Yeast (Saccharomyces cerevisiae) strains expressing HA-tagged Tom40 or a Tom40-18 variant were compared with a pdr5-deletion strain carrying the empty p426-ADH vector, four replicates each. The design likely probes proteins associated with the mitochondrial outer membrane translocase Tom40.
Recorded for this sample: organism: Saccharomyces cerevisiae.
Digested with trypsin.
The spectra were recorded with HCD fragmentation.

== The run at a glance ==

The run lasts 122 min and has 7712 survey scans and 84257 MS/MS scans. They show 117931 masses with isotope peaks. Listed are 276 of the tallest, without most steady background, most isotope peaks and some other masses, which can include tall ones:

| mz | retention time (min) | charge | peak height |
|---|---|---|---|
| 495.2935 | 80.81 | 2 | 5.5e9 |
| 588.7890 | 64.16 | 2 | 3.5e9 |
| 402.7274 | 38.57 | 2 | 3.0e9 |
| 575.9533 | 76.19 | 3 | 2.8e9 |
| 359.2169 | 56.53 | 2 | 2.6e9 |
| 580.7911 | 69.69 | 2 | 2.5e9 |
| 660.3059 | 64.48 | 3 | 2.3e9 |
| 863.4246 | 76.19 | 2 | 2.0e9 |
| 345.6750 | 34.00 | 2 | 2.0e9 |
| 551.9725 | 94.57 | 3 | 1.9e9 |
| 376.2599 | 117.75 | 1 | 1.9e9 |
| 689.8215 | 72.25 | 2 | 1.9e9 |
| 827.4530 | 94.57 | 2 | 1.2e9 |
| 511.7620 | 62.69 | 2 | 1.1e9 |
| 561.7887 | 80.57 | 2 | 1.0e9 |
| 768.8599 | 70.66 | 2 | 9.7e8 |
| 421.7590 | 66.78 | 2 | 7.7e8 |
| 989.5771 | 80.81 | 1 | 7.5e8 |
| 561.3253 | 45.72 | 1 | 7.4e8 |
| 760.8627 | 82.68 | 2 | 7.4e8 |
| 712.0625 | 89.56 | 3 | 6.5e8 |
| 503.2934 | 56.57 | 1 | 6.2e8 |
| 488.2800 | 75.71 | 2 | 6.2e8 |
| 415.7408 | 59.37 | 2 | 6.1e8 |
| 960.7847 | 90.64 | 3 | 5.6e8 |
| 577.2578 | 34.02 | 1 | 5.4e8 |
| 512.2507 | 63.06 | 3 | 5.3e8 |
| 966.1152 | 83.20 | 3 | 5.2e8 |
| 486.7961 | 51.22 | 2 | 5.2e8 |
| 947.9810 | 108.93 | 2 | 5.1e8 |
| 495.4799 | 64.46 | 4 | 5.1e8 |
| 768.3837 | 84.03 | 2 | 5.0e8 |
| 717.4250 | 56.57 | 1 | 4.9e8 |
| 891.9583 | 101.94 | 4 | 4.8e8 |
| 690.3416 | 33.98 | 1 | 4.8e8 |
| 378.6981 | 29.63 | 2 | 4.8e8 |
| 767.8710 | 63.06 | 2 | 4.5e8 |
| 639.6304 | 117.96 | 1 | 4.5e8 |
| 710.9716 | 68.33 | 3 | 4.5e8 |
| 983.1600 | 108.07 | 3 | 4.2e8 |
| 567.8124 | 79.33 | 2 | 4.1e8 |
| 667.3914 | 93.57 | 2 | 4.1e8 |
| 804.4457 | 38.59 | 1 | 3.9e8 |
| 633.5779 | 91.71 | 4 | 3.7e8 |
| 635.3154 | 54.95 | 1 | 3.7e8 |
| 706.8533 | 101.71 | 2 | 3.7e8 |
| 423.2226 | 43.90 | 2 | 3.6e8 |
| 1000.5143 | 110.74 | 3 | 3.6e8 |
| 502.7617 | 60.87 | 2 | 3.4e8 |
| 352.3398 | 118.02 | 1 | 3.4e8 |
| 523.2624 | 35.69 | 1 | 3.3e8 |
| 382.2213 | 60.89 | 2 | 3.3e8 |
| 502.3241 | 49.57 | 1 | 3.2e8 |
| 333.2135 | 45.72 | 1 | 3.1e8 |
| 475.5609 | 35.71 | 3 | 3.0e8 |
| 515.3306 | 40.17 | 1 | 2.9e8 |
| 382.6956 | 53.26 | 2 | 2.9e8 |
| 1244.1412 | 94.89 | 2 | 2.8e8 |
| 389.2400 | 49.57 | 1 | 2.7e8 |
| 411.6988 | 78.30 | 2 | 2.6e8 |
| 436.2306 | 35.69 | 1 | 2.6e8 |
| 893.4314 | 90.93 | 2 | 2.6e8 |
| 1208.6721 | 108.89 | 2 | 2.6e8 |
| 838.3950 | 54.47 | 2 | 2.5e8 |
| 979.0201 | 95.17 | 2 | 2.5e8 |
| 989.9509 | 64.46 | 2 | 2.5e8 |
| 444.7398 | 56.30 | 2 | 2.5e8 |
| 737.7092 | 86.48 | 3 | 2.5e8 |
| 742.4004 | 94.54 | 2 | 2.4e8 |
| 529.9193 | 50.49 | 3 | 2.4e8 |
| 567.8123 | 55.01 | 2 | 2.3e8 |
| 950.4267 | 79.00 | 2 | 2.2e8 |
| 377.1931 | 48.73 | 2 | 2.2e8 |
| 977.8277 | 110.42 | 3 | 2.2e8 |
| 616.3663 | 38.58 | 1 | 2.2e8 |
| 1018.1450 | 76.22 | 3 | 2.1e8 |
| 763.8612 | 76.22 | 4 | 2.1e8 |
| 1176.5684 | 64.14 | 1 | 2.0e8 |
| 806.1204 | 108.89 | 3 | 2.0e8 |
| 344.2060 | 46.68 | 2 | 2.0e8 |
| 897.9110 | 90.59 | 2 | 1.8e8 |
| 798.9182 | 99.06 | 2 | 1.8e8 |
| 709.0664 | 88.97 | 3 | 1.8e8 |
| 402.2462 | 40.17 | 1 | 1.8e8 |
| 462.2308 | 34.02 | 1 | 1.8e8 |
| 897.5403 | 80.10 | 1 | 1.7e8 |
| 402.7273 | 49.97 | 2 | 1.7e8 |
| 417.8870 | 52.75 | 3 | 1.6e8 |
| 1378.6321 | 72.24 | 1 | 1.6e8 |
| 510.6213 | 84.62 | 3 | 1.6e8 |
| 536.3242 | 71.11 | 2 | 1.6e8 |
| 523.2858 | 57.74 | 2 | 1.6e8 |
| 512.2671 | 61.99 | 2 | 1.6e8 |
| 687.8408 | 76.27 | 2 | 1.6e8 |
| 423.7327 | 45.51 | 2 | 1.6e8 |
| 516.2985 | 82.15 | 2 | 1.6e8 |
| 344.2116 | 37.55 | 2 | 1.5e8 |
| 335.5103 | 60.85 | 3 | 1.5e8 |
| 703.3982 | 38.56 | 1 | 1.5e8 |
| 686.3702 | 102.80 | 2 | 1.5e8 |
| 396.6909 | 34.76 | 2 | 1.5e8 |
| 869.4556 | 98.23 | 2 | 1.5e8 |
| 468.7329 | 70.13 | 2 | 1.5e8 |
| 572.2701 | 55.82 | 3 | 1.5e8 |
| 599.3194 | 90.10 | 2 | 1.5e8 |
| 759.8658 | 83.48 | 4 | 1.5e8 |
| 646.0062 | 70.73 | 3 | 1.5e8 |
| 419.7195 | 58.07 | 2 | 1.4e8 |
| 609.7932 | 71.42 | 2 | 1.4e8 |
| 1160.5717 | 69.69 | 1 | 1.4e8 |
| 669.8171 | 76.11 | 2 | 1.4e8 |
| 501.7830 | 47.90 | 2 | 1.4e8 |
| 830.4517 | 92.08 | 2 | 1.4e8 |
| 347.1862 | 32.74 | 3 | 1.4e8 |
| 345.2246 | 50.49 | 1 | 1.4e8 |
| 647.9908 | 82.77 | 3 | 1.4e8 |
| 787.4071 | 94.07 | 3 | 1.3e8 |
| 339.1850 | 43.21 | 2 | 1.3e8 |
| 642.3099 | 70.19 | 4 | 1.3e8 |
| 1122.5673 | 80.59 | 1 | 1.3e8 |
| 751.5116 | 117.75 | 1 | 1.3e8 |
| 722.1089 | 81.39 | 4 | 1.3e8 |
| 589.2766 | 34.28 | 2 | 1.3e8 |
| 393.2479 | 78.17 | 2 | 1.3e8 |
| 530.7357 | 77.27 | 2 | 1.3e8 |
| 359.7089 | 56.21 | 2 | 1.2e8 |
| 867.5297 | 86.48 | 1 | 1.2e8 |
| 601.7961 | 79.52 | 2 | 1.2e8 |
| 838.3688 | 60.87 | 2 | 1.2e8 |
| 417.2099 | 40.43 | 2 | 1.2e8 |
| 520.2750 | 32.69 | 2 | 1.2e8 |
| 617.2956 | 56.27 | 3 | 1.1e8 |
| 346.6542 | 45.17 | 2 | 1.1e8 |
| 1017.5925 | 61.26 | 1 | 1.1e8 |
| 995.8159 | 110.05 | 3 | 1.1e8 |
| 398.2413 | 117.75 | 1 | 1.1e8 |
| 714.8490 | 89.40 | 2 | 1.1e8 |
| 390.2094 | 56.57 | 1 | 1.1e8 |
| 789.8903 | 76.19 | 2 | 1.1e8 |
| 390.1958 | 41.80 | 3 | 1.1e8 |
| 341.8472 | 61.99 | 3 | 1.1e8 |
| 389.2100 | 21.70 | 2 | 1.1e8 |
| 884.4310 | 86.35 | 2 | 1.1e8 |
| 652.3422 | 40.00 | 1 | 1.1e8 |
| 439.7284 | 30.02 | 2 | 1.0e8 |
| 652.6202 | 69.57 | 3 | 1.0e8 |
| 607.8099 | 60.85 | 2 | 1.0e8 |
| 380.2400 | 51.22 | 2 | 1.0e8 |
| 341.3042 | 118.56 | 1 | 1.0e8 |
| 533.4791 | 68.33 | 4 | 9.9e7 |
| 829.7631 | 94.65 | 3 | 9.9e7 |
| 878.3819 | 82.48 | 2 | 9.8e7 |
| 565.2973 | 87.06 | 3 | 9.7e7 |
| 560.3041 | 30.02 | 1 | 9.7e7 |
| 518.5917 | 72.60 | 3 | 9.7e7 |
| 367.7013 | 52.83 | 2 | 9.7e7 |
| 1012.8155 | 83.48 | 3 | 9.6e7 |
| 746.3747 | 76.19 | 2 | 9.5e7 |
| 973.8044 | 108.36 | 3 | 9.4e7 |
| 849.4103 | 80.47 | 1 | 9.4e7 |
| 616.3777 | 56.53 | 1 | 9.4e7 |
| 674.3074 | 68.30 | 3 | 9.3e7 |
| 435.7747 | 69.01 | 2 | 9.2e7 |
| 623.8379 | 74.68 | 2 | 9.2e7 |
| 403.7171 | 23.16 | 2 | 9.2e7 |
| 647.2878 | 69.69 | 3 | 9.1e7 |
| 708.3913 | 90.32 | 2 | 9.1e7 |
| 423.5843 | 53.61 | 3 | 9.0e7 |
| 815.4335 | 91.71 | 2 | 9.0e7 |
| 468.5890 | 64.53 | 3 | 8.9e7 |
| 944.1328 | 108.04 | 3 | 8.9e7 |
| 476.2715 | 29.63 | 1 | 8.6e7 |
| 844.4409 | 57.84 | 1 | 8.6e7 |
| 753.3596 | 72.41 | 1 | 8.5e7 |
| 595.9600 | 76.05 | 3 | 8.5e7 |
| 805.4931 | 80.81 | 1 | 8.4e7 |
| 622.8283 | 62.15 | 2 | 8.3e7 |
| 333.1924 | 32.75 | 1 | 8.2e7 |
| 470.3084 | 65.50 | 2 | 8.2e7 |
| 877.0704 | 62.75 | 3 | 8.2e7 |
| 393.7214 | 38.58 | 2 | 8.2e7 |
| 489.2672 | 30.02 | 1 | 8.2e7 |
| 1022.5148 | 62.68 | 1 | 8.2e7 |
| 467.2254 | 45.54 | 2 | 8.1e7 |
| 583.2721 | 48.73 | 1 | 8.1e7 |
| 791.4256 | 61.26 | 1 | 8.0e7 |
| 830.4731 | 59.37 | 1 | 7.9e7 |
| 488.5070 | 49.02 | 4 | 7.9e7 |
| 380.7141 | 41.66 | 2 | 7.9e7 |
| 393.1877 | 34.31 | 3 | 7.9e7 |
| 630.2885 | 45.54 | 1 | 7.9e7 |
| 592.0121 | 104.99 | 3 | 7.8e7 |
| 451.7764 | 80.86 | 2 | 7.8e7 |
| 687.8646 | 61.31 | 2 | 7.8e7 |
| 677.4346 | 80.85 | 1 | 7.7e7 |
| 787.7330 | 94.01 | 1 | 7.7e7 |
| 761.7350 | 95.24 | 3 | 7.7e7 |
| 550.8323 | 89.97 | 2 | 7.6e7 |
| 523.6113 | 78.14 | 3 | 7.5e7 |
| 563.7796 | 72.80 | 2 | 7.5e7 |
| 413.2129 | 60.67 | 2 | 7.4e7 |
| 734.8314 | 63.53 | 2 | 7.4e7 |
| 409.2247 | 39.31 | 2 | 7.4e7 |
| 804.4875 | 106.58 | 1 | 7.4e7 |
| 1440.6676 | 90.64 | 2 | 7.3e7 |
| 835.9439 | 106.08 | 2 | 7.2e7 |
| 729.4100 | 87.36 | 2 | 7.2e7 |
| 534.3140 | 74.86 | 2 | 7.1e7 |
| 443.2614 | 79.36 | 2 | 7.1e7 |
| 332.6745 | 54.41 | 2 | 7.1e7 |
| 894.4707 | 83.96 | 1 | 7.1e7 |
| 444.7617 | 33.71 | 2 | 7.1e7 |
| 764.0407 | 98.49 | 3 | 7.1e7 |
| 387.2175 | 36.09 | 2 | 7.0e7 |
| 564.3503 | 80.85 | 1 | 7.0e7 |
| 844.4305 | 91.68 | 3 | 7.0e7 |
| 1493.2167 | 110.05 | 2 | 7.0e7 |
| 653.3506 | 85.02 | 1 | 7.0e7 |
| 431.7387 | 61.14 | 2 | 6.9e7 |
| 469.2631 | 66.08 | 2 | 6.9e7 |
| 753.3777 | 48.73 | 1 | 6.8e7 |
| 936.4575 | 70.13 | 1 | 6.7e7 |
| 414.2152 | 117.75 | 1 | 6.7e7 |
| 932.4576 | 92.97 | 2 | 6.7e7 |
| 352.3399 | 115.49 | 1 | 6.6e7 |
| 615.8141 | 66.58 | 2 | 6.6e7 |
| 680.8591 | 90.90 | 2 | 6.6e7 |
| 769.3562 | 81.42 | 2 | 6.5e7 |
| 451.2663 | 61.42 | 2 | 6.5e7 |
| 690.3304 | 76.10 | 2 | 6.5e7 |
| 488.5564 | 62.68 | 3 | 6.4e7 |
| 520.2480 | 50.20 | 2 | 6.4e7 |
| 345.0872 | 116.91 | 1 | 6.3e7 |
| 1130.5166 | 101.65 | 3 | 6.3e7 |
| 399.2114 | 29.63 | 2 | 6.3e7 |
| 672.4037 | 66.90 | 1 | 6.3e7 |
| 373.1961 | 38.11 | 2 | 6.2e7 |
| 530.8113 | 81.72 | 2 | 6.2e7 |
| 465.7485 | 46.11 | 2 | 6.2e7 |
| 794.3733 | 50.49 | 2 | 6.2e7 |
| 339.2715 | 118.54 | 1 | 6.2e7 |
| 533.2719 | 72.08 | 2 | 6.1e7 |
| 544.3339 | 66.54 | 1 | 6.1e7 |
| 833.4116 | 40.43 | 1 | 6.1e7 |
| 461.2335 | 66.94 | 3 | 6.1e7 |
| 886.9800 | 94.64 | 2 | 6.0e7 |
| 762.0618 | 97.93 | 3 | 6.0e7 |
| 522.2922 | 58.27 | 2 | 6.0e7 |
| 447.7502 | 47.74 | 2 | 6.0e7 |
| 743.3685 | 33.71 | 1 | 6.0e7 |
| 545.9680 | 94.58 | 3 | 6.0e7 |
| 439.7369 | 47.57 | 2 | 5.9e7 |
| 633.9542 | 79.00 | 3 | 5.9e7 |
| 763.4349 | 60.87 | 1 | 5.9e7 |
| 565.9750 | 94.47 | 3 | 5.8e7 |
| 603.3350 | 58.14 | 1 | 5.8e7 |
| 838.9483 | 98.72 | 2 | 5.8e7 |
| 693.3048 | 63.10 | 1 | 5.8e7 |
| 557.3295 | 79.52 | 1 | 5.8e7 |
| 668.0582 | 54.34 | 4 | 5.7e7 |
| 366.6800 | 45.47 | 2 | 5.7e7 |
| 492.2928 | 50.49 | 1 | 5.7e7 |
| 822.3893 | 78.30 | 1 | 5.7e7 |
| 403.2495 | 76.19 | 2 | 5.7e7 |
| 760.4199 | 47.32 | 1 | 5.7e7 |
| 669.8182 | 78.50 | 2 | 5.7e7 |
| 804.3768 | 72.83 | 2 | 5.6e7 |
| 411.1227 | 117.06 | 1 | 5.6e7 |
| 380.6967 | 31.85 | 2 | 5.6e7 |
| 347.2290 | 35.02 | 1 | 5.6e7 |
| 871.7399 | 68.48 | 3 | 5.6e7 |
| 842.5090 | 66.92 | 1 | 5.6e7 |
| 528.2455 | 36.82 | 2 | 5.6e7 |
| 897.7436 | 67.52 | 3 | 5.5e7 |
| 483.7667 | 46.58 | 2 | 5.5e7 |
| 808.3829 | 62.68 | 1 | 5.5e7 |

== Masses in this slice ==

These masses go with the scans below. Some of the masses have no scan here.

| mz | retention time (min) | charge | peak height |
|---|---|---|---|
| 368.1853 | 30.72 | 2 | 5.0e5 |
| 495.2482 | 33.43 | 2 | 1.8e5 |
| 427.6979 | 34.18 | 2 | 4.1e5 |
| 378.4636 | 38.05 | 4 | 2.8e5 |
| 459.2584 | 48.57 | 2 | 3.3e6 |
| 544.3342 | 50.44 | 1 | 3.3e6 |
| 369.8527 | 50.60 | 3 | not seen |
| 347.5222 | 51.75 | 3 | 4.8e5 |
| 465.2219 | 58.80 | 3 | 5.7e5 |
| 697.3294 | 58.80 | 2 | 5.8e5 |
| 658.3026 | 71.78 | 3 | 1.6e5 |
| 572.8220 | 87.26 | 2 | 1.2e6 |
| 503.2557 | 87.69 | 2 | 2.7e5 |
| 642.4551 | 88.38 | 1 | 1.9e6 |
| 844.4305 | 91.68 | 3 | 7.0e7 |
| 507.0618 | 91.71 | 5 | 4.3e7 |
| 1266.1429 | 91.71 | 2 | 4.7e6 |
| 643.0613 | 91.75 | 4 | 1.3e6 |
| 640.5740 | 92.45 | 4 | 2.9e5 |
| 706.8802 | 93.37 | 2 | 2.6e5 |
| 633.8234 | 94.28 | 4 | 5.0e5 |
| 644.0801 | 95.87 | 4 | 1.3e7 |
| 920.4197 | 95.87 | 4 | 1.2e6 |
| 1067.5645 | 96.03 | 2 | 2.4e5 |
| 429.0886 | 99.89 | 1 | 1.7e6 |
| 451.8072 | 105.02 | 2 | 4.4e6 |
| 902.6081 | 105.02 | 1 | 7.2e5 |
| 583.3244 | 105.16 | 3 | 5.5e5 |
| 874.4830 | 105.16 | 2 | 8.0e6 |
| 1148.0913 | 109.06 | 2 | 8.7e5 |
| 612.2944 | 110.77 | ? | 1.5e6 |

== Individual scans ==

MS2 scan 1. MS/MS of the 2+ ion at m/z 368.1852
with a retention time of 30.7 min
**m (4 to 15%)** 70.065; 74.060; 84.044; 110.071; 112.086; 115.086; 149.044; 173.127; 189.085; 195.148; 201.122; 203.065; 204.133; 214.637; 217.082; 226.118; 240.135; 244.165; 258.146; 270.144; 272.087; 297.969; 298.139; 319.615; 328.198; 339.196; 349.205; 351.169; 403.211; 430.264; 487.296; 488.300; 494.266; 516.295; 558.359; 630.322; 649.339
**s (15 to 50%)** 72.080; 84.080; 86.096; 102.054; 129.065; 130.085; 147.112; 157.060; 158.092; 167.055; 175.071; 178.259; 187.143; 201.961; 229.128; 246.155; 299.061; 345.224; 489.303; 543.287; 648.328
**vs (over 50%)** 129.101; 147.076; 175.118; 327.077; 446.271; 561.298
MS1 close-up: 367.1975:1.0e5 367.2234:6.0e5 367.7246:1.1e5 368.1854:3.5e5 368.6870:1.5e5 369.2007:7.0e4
Peak assignments:
72.080  imm(V)
74.060  imm(T)
112.086  imm(R-NH3)
147.076  a2+
157.060  b2-H2O+
158.092  y1-NH3+
173.127  int. TV-CO
175.071  b2+
175.118  y1+
189.085  int. DT-CO
201.122  int. TV
203.065  int. SD
214.637  y4-H2O++
217.082  int. DT
229.128  y2-NH3+
246.155  y2+
272.087  b3-H2O+
328.198  y3-NH3+
345.224  y3+
446.271  y4+
543.287  y5-H2O+
561.298  y5+
630.322  y6-H2O+
648.328  y6+
Plausible peptides:
1. SSDTVAR (95%)

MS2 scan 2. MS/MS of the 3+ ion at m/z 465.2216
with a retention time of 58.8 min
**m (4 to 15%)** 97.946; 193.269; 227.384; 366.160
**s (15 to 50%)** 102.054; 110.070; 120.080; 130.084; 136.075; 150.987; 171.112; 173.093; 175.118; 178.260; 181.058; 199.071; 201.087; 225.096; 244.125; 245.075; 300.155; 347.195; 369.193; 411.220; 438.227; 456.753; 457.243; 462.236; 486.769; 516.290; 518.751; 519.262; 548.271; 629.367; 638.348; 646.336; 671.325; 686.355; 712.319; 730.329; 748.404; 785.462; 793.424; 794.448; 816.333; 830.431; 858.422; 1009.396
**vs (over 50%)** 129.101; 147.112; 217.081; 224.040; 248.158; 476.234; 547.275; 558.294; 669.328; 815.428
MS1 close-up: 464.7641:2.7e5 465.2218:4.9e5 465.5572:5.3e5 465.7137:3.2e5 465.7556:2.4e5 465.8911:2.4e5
Peak assignments:
102.054  a1+
129.101  y1-H2O+
130.084  y1-NH3+
147.112  y1+
217.081  a2+
245.075  b2+
300.155  int. VAE
347.195  y3+
476.234  y4+
518.751  y9++
547.275  y5+
646.336  y6+
Plausible peptides:
1. EDIDKM[+15.9949]VAEAEK (99%)

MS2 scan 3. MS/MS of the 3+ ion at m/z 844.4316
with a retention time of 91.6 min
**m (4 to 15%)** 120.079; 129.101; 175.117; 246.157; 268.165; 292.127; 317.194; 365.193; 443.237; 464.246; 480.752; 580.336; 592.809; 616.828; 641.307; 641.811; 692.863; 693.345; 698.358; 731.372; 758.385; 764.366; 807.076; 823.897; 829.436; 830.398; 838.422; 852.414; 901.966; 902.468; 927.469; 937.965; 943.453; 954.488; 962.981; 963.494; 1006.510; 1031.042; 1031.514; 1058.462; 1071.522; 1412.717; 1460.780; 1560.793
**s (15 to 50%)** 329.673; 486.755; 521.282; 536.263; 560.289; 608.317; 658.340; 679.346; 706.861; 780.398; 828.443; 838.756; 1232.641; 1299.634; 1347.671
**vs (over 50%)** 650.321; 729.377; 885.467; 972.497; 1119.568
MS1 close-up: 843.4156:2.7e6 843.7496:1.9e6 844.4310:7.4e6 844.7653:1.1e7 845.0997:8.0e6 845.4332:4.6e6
Peak assignments:
120.079  imm(F)
175.117  y1+
246.157  y2+
292.127  int. YQ
317.194  y3+
329.673  y6++
365.193  y7++
443.237  y9++
486.755  y10++
521.282  y5+
536.263  b9++
560.289  y11++
592.809  b10++
608.317  b5+
616.828  y12++
641.307  y6-NH3+
641.811  b11-NH3++
650.321  b11++
658.340  y6+
679.346  b6+
698.358  b12-NH3++
706.861  b12++
729.377  y7+
780.398  b7+
823.897  b14++
828.443  y8+
838.422  precursor-H2O+++
838.756  precursor-NH3+++
852.414  b15++
885.467  y9+
901.966  b16++
902.468  b16++ iso1
943.453  b8+
954.488  y10-H2O+
972.497  y10+
1071.522  b9+
1119.568  y11+
1232.641  y12+
1299.634  b11+
1347.671  y13+
1412.717  b12+
1460.780  y14+
Plausible peptides:
1. LKDNHATYQLDLFSGVAHGFAAR (99%)

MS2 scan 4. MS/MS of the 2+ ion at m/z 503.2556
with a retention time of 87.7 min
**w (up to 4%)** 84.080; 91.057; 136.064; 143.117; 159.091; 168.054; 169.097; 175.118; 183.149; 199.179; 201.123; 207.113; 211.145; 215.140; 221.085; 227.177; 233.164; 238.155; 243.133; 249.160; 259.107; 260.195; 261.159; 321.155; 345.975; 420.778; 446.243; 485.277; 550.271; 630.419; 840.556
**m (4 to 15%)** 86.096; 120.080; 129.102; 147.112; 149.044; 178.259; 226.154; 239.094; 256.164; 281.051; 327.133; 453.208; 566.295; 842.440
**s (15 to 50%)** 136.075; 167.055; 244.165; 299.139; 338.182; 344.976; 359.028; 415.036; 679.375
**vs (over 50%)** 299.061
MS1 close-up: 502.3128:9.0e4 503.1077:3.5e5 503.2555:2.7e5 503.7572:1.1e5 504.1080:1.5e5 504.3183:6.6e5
Peak assignments:
86.096  imm(L/I)
136.075  imm(Y)
175.118  y1+
299.139  a2+
321.155  y2-NH3+
327.133  b2+
338.182  y2+
453.208  y3+
566.295  y4+
679.375  y5+
842.440  y6+
Plausible peptides:
1. YYLLDYR (99%)

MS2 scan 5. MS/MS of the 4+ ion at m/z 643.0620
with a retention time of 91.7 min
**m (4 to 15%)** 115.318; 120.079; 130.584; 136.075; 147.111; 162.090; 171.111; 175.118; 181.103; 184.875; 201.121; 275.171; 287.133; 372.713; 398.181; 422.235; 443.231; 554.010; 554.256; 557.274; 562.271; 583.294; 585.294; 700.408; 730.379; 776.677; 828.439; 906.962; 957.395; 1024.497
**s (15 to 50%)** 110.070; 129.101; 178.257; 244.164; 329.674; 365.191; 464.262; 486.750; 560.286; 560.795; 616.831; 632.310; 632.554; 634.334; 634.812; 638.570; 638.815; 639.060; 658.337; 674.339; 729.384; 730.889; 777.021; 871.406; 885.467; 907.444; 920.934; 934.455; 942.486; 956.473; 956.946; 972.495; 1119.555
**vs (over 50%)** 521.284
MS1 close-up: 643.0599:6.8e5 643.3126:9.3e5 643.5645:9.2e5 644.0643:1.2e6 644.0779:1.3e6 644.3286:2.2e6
Relative to scan 3, the neutral mass is about 37.95 Da heavier. Recurring here: that scan's y8+, y9+, y9++, y10+, y10++, y11+, y11++ and y12++. Moved by the same mass, divided by the ion's charge: that scan's b15++ to 871.406, b16++ to 920.934.
Peak assignments:
110.070  imm(H)
120.079  imm(F)
136.075  imm(Y)
171.111  int. VA
175.118  y1+
329.674  y6++
365.191  y7++
443.231  y9++
464.262  y4+
486.750  y10++
521.284  y5+
560.286  y11++
562.271  b14+++
616.831  y12++
638.570  precursor-H2O++++
638.815  precursor-NH3++++
639.060  precursor-NH3++++ iso1
658.337  y6+
674.339  y13++
729.384  y7+
730.889  y14++
776.677  y21+++
828.439  y8+
871.406  b15++
885.467  y9+
920.934  b16++
972.495  y10+
1119.555  y11+
Plausible peptides:
1. LKDNHATYQLDLFSGVAHGFAAR with a calcium ion in place of two protons (+37.947 Da); the site is not settled (90%)

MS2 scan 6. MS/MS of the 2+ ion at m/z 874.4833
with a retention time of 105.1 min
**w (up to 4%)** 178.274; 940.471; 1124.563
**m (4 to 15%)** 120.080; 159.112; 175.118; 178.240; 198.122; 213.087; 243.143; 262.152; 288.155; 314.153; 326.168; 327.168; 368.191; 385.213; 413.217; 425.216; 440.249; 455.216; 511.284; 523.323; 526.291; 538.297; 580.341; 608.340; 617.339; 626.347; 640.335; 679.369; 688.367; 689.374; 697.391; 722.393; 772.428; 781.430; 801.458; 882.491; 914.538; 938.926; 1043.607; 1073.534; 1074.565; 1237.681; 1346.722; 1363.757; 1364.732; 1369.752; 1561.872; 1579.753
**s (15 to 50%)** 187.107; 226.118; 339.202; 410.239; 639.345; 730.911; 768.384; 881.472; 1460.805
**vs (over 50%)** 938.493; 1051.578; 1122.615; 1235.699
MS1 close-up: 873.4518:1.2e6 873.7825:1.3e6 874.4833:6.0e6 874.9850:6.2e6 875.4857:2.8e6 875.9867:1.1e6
Peak assignments:
159.112  a2+
175.118  y1+
187.107  b2+
198.122  int. PQ-CO
226.118  int. PQ
262.152  y2+
288.155  b3+
327.168  int. TPQ
339.202  int. PQL
385.213  b4+
410.239  int. PQLA
425.216  y3+
440.249  int. TPQL
523.323  int. PQLAL
526.291  y9++
538.297  y4+
580.341  int. PQLALG
608.340  b6-H2O+
626.347  b6+
639.345  y5+
679.369  b7-H2O+
697.391  b7+
722.393  y13-NH3++
730.911  y13++
768.384  y6+
772.428  y14-H2O++
781.430  y14++
881.472  y7+
938.493  y8+
1051.578  y9+
1122.615  y10+
1235.699  y11+
1346.722  y12-NH3+
1363.757  y12+
1460.805  y13+
1561.872  y14+
Plausible peptides:
1. SVTPQLALGLETLYSR (99%)

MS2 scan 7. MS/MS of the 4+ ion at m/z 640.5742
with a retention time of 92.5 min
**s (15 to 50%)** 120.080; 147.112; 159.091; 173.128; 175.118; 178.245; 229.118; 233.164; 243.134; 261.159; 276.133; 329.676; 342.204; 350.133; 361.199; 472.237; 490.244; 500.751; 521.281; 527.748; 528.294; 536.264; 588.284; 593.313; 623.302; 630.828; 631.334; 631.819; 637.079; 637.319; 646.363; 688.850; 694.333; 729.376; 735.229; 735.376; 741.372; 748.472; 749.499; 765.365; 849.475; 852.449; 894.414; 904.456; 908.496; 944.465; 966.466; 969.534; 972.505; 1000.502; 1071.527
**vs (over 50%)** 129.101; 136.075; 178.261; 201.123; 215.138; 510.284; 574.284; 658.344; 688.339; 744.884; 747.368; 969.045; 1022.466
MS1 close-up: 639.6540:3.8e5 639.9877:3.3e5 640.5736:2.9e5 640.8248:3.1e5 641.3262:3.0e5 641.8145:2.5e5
Peak assignments:
120.080  imm(F)
136.075  imm(Y)
175.118  y1+
276.133  int. GFA
329.676  y6++
342.204  int. LDL
472.237  b8++
500.751  y10++
521.281  y5+
527.748  b9-NH3++
536.264  b9++
574.284  y11++
630.828  y12++
631.334  y12++ iso1
658.344  y6+
688.339  y13++
729.376  y7+
744.884  y14++
1000.502  y10+
1071.527  b9+
Plausible peptides:
1. LKDNHATYQLDLFS[+27.9949]GVAHGFAAR (40%)
2. something unlisted (60%)

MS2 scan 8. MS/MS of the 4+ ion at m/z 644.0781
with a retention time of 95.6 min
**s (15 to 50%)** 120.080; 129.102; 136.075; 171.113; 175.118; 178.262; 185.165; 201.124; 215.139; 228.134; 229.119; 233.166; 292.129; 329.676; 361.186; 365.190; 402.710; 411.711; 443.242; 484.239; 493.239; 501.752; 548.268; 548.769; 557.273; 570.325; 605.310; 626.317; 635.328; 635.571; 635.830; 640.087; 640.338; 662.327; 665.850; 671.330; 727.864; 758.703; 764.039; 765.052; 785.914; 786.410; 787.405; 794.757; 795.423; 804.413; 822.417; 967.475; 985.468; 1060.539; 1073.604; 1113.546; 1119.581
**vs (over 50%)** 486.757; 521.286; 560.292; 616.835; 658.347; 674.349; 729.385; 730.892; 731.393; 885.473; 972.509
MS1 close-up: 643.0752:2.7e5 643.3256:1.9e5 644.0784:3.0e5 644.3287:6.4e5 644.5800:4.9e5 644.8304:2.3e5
Relative to scan 3, this peptide measures about 42.01 Da heavier. Recurring here: that scan's y7++, y9+, y9++, y10+, y10++, y11+, y11++ and y12++. Shifted by that mass, divided by the ion's charge: that scan's b7+ to 822.417, b8+ to 985.468, b9+ to 1113.546, b9++ to 557.273, b11++ to 671.330.
Peak assignments:
120.080  imm(F)
136.075  imm(Y)
171.113  int. VA
175.118  y1+
201.124  int. LD-CO
228.134  int. GVA
229.119  int. LD
292.129  int. YQ
329.676  y6++
361.186  b6++
365.190  y7++
402.710  b7-H2O++
411.711  b7++
443.242  y9++
484.239  b8-H2O++
486.757  y10++
493.239  b8++
521.286  y5+
548.268  b9-H2O++
548.769  b9-H2O++ iso1
557.273  b9++
560.292  y11++
605.310  b10-NH3++
616.835  y12++
658.347  y6+
662.327  b11-H2O++
671.330  b11++
674.349  y13++
727.864  b12++
729.385  y7+
730.892  y14++
731.393  y14++ iso1
764.039  y21+++
785.914  y15-H2O++
786.410  y15-NH3++
804.413  b7-H2O+
822.417  b7+
885.473  y9+
967.475  b8-H2O+
972.509  y10+
985.468  b8+
1113.546  b9+
1119.581  y11+
Plausible peptides:
1. [+42.0106]-LKDNHATYQLDLFSGVAHGFAAR (65%)
2. something unlisted (35%)

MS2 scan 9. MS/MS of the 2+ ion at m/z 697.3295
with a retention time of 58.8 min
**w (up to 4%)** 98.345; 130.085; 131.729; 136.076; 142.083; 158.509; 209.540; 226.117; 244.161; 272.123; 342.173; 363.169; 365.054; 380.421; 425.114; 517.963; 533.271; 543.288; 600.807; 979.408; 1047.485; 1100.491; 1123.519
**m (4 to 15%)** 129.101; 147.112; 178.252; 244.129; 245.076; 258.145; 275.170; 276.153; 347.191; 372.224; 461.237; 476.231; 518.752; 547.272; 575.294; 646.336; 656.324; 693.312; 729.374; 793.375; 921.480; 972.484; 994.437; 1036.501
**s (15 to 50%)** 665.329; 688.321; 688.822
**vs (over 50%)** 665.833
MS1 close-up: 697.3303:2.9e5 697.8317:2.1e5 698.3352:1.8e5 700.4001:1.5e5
The same neutral mass as scan 2, in a different charge state and at about the same time. The peaks in common include that scan's b2+, y1+, y3+, y4+, y5+, y6+ and y9++.
Peak assignments:
129.101  y1-H2O+
130.085  y1-NH3+
147.112  y1+
245.076  b2+
258.145  y2-H2O+
272.123  int. AEA
276.153  y2+
347.191  y3+
461.237  y8++
476.231  y4+
518.752  y9++
547.272  y5+
575.294  y10++
646.336  y6+
665.329  precursor-CH4SO++
688.321  precursor-H2O++
688.822  precursor-NH3++
729.374  y7-CH4SO+
793.375  y7+
921.480  y8+
1036.501  y9+
1047.485  b9+
1100.491  b10-H2O+
Plausible peptides:
1. EDIDKM[+15.9949]VAEAEK (99%)

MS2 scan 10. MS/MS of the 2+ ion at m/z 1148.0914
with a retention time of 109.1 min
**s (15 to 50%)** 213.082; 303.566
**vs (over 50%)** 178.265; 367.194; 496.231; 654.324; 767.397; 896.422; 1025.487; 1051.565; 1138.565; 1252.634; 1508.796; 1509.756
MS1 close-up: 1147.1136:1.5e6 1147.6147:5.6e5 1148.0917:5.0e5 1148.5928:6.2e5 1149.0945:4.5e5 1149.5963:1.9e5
Peak assignments:
367.194  y3+
496.231  y4+
767.397  y7+
896.422  y8+
1025.487  y9+
1138.565  y10+
1508.796  y14+
Plausible peptides:
1. SLGGGTGSGLGSLLLEELSAEYGK (90%)

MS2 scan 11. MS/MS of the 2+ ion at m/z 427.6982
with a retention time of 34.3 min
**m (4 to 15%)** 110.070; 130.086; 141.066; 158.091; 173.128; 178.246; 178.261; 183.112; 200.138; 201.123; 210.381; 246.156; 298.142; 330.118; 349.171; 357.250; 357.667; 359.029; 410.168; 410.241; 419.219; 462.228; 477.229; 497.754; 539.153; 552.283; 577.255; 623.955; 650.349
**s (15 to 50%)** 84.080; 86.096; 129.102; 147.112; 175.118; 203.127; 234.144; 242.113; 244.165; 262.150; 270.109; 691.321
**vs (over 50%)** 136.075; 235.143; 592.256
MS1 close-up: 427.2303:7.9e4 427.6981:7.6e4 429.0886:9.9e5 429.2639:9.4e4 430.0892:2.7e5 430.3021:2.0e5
Peak assignments:
84.080  imm(K-NH3)
129.102  y1-H2O+
130.086  y1-NH3+
136.075  imm(Y)
147.112  y1+
234.144  y2+
235.143  a2+
349.171  y3+
477.229  y4+
592.256  y5+
691.321  y6+
Plausible peptides:
1. YVDQDSK (99%)

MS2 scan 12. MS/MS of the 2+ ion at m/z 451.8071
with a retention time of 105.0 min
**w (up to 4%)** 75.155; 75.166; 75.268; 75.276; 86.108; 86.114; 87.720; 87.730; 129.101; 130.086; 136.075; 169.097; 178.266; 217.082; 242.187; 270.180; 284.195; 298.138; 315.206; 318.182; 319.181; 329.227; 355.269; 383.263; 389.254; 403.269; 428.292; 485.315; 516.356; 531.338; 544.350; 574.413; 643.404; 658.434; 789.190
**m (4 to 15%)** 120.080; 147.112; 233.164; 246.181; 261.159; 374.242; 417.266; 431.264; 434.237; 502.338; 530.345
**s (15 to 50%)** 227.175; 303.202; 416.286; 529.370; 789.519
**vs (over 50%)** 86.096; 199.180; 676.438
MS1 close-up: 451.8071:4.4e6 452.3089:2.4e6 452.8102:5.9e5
Peak assignments:
86.096  imm(L/I)
120.080  imm(F)
129.101  y1-H2O+
130.086  y1-NH3+
147.112  y1+
199.180  a2+
227.175  b2+
233.164  int. LF-CO
246.181  y2+
261.159  int. LF
270.180  int. LGV
284.195  int. LLG
303.202  y3+
374.242  b3+
383.263  int. LLGV
416.286  y4+
431.264  int. FLLG
529.370  y5+
676.438  y6+
789.519  y7+
Plausible peptides:
1. ILFLLGVK (99%)

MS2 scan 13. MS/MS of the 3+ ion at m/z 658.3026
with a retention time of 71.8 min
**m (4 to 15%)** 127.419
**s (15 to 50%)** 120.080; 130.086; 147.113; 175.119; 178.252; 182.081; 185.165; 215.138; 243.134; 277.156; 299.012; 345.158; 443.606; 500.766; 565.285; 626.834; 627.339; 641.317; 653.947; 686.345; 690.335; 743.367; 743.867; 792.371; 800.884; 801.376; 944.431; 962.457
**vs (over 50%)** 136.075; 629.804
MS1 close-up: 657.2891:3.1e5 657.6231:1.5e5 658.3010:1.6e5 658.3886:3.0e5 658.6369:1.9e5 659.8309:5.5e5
Peak assignments:
120.080  imm(F)
136.075  imm(Y)
175.119  y1+
215.138  int. IE-CO
243.134  int. IE
345.158  a3+
500.766  y8++
565.285  y9++
629.804  y10++
686.345  y11++
743.367  y12++
743.867  y12++ iso1
792.371  y13-NH3++
800.884  y13++
Plausible peptides:
1. [-17.0265]-QNFDNIEETGNRYPHR (90%)

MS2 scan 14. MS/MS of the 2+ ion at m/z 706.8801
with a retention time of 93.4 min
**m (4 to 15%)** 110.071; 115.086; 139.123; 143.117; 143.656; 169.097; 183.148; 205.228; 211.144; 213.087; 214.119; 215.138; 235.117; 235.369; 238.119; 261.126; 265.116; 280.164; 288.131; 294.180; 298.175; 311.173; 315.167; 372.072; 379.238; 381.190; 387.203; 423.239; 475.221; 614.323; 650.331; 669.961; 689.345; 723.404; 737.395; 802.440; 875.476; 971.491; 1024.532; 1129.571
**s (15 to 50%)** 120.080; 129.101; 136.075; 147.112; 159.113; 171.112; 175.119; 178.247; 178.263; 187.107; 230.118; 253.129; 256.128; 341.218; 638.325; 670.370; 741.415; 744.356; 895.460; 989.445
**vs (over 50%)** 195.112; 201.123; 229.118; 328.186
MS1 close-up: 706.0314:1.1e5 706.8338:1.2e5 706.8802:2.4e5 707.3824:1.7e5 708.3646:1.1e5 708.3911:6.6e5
Peak assignments:
110.071  imm(H)
120.080  imm(F)
143.117  a2+
171.112  b2+
235.117  y2-H2O+
253.129  y2+
381.190  y3+
638.325  y6+
737.395  y7+
895.460  y9+
1024.532  y10-H2O+
1129.571  y11+
Plausible peptides:
1. AVLSFSAVGSLQPH (99%)

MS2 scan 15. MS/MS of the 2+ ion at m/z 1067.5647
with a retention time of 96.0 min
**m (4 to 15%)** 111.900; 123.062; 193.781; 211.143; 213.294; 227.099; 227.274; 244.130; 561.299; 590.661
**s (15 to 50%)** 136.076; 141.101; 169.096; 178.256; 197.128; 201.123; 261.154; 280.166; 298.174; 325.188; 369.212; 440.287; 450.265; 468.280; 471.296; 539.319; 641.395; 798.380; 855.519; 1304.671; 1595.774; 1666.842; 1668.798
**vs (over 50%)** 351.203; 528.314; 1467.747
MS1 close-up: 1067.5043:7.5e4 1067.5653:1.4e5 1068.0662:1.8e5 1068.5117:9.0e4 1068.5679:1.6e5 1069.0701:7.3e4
Peak assignments:
136.076  imm(Y)
141.101  a2+
169.096  b2+
197.128  int. PV
201.123  int. VT
211.143  int. PL
244.130  y2-NH3+
261.154  y2+
280.166  int. PVT-H2O
298.174  int. PVT
325.188  int. PLN
351.203  b4-H2O+
369.212  b4+
440.287  a5+
450.265  b5-H2O+
468.280  b5+
471.296  y4+
528.314  y5+
539.319  b6+
641.395  y6+
855.519  y8+
1304.671  y12+
1467.747  y13+
1666.842  y15+
Plausible peptides:
1. APVTVAQYGDNYTLLGPLNK (99%)

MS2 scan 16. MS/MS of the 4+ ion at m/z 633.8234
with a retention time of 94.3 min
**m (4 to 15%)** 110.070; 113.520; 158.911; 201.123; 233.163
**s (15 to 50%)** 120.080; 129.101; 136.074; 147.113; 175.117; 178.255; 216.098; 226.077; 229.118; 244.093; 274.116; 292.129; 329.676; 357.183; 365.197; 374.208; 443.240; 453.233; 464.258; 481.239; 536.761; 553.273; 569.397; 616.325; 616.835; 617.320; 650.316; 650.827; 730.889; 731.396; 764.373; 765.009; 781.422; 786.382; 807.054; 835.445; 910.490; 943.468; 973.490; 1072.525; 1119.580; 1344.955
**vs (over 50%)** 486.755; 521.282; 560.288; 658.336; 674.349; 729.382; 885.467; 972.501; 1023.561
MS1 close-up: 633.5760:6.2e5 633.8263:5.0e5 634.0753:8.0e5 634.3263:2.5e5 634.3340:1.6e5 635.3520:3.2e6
Peak assignments:
110.070  imm(H)
120.080  imm(F)
136.074  imm(Y)
175.117  y1+
201.123  int. LD-CO
229.118  int. LD
292.129  int. YQ
329.676  y6++
365.197  y7++
443.240  y9++
464.258  y4+
486.755  y10++
521.282  y5+
560.288  y11++
616.835  y12++
650.316  b11++
658.336  y6+
674.349  y13++
729.382  y7+
730.889  y14++
731.396  y14++ iso1
786.382  b22+++
885.467  y9+
943.468  b8+
972.501  y10+
1119.580  y11+
Plausible peptides:
1. LKDNHATYQLDLFSGVAHGFAAR via the M+1 peak (40%)
2. LKDN[+0.9840]HATYQLDLFSGVAHGFAAR (30%)
3. LKDNHATYQ[+0.9840]LDLFSGVAHGFAAR (20%)

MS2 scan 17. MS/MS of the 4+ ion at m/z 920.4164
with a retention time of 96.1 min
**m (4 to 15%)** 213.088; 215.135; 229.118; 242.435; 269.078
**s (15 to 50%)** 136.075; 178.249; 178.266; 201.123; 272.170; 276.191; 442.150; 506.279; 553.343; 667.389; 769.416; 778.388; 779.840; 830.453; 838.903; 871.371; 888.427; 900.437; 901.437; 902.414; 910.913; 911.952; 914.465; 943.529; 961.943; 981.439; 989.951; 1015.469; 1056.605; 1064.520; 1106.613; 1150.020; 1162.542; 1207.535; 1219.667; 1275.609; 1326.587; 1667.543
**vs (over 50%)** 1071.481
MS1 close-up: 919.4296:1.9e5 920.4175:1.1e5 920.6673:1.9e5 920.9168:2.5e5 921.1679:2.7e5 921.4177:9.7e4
Peak assignments:
136.075  imm(Y)
201.123  b2+
272.170  y2+
506.279  y4+
838.903  y13++
871.371  b8-NH3+
888.427  b8+
900.437  y7+
901.437  y7+ iso1
981.439  y16-NH3++
989.951  y16++
1015.469  y8+
1071.481  y17++
1162.542  y9+
1275.609  y10+
Plausible peptides:
1. LSENEAMIYTNDGVYGNMNC[+71.0371]ILFDHQEPHPR (90%)

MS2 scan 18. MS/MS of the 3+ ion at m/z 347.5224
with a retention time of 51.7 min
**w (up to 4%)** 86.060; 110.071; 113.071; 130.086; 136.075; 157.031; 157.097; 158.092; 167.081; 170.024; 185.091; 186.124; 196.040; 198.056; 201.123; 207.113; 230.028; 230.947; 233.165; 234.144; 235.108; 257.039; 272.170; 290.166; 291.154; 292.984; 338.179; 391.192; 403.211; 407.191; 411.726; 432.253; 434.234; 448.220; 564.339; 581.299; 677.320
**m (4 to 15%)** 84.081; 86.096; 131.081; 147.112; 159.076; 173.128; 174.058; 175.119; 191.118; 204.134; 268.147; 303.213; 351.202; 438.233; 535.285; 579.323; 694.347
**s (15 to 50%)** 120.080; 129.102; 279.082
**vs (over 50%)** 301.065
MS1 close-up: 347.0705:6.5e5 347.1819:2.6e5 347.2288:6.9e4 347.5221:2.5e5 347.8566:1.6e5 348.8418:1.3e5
Peak assignments:
84.081  imm(K-NH3)
120.080  imm(F)
158.092  y1-NH3+
175.119  y1+
191.118  a2+
290.166  y4++
303.213  y2+
403.211  y6-NH3++
411.726  y6++
432.253  y3+
579.323  y4+
677.320  y5-NH3+
694.347  y5+
Plausible peptides:
1. AFKDFEKR (99%)

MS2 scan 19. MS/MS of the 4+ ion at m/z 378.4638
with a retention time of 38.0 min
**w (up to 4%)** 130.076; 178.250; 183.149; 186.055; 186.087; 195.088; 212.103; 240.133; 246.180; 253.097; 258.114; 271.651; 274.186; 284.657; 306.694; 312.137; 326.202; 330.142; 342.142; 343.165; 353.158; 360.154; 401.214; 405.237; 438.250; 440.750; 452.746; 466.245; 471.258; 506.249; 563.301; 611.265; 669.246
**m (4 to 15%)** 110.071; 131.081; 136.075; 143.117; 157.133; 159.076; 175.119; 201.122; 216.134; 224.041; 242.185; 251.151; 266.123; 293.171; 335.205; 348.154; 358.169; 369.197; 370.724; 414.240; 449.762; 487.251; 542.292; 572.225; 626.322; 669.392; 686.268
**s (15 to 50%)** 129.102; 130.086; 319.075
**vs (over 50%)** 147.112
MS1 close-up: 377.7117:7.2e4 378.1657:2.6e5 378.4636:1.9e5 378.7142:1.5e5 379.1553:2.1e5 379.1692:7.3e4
Peak assignments:
110.071  imm(H)
129.102  y1-H2O+
130.086  y1-NH3+
131.081  int. AS-CO
147.112  y1+
157.133  a2+
159.076  int. AS
195.088  int. GH
201.122  int. IS
216.134  int. SK
242.185  int. LK
251.151  int. HI
266.123  int. AGH
271.651  b5++
306.694  y5++
326.202  y6-H2O++
335.205  y6++
353.158  int. SAGH
358.169  int. KND
370.724  y7++
405.237  y8-H2O++
414.240  y8++
440.750  y9-H2O++
449.762  y9++
471.258  int. LKND
542.292  b5+
Plausible peptides:
1. ALKNDAASAGHISKK (99%)

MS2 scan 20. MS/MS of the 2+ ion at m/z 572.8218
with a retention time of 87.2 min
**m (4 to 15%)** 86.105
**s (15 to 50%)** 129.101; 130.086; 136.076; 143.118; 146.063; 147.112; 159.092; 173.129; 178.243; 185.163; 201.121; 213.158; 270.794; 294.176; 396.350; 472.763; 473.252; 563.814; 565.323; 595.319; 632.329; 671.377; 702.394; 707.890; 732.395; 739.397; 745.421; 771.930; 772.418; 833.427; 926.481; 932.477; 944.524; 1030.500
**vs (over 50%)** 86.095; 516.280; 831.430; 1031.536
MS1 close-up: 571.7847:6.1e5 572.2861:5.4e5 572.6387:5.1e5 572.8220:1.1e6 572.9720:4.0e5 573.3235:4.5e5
Peak assignments:
86.095  imm(L/I)
129.101  y1-H2O+
130.086  y1-NH3+
147.112  y1+
173.129  a2+
201.121  b2+
294.176  y2+
472.763  y8++
516.280  y9++
563.814  precursor-H2O++
565.323  y5+
702.394  y6+
831.430  y7+
944.524  y8+
1031.536  y9+
Plausible peptides:
1. ISLEHTGIFK (99%)

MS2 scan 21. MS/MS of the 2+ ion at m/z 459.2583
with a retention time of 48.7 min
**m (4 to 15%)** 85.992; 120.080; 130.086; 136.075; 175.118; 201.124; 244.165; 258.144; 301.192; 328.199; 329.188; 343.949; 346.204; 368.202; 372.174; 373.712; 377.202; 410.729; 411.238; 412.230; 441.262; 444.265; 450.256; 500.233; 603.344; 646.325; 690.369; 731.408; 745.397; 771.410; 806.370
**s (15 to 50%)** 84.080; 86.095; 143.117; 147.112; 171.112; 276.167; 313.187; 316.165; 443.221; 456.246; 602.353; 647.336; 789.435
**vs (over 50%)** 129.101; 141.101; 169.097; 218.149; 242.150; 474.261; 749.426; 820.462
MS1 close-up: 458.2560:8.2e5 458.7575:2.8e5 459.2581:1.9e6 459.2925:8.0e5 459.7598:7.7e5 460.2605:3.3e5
Peak assignments:
84.080  imm(K-NH3)
120.080  imm(F)
130.086  y1-NH3+
141.101  a2+
147.112  y1+
169.097  b2+
258.144  y2-H2O+
316.165  b3+
377.202  y3+
410.729  y7++
444.265  b4+
450.256  precursor-H2O++
456.246  y4-H2O+
474.261  y4+
602.353  y5+
731.408  y6-H2O+
749.426  y6+
771.410  b7+
820.462  y7+
Plausible peptides:
1. PAFKPTEK (99%)

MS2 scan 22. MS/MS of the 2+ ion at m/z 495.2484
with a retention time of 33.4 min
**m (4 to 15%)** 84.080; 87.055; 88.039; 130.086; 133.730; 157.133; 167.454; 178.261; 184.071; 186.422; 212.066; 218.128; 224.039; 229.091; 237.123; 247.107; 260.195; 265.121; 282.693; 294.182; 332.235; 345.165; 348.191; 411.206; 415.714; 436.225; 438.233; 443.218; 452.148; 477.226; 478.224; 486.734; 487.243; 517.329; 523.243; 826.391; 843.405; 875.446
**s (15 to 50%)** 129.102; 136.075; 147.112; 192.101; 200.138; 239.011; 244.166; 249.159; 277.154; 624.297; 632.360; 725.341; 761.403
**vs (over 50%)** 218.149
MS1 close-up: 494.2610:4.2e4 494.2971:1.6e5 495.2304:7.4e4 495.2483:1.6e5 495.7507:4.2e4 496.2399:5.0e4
Peak assignments:
84.080  imm(K-NH3)
87.055  a1+
88.039  imm(D)
129.102  y1-H2O+
130.086  y1-NH3+
147.112  y1+
212.066  b2-NH3+
229.091  b2+
260.195  y2+
438.233  y7++
486.734  precursor-NH3++
517.329  y4+
632.360  y5+
761.403  y6+
875.446  y7+
Plausible peptides:
1. NNEDEKLK (99%)

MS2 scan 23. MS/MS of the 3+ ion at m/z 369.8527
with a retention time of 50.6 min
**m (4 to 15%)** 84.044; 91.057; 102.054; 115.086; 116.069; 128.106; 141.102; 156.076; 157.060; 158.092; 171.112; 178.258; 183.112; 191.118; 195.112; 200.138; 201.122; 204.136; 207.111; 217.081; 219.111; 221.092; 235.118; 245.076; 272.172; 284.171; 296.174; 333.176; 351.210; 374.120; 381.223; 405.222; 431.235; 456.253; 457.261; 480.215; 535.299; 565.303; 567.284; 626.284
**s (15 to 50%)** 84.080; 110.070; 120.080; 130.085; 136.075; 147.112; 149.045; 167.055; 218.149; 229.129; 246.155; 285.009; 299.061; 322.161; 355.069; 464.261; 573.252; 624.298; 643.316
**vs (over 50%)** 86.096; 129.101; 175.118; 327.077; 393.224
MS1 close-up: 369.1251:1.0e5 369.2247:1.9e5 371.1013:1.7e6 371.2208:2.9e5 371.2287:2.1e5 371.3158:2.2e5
Peak assignments:
84.044  imm(E-H2O)
84.080  imm(K-NH3)
102.054  imm(E)
120.080  imm(F)
158.092  y1-NH3+
175.118  y1+
183.112  b2-NH3+
200.138  b2+
229.129  y2-NH3+
246.155  y2+
374.120  int. DEE
393.224  y3+
464.261  y4+
535.299  y5+
573.252  b5+
626.284  b6-H2O+
Plausible peptides:
1. AKDEEAAFAR (99%)

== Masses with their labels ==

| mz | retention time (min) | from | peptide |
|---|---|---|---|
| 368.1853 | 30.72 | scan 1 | SSDTVAR |
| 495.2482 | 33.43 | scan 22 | NNEDEKLK |
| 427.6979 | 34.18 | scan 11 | YVDQDSK |
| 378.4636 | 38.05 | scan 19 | ALKNDAASAGHISKK |
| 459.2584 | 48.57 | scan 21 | PAFKPTEK |
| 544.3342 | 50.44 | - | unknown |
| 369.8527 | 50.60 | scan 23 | AKDEEAAFAR |
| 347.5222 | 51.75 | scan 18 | AFKDFEKR |
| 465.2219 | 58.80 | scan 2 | EDIDKM[+15.9949]VAEAEK |
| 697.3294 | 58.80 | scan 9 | EDIDKM[+15.9949]VAEAEK |
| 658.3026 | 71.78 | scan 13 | [-17.0265]-QNFDNIEETGNRYPHR |
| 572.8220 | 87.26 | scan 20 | ISLEHTGIFK |
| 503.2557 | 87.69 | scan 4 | YYLLDYR |
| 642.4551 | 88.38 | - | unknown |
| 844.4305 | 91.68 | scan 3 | LKDNHATYQLDLFSGVAHGFAAR |
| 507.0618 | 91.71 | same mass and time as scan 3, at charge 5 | LKDNHATYQLDLFSGVAHGFAAR |
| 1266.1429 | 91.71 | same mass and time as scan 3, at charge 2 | LKDNHATYQLDLFSGVAHGFAAR |
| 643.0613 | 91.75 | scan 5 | LKDNHATYQLDLFSGVAHGFAAR and a calcium ion in place of two protons (+37.947 Da), position not fixed by the fragments |
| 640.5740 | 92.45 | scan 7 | LKDNHATYQLDLFS[+27.9949]GVAHGFAAR (only a guess) |
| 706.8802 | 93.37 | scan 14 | AVLSFSAVGSLQPH |
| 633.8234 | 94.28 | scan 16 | LKDNHATYQLDLFSGVAHGFAAR via the M+1 peak (modification uncertain) |
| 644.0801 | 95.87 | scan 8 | [+42.0106]-LKDNHATYQLDLFSGVAHGFAAR (uncertain) |
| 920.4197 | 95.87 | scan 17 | LSENEAMIYTNDGVYGNMNC[+71.0371]ILFDHQEPHPR |
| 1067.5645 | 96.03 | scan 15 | APVTVAQYGDNYTLLGPLNK |
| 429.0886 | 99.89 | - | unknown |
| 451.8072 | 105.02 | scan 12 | ILFLLGVK |
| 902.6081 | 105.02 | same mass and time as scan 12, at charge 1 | ILFLLGVK |
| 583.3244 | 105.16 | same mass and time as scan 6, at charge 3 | SVTPQLALGLETLYSR |
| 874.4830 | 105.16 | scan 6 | SVTPQLALGLETLYSR |
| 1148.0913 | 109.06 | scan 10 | SLGGGTGSGLGSLLLEELSAEYGK |
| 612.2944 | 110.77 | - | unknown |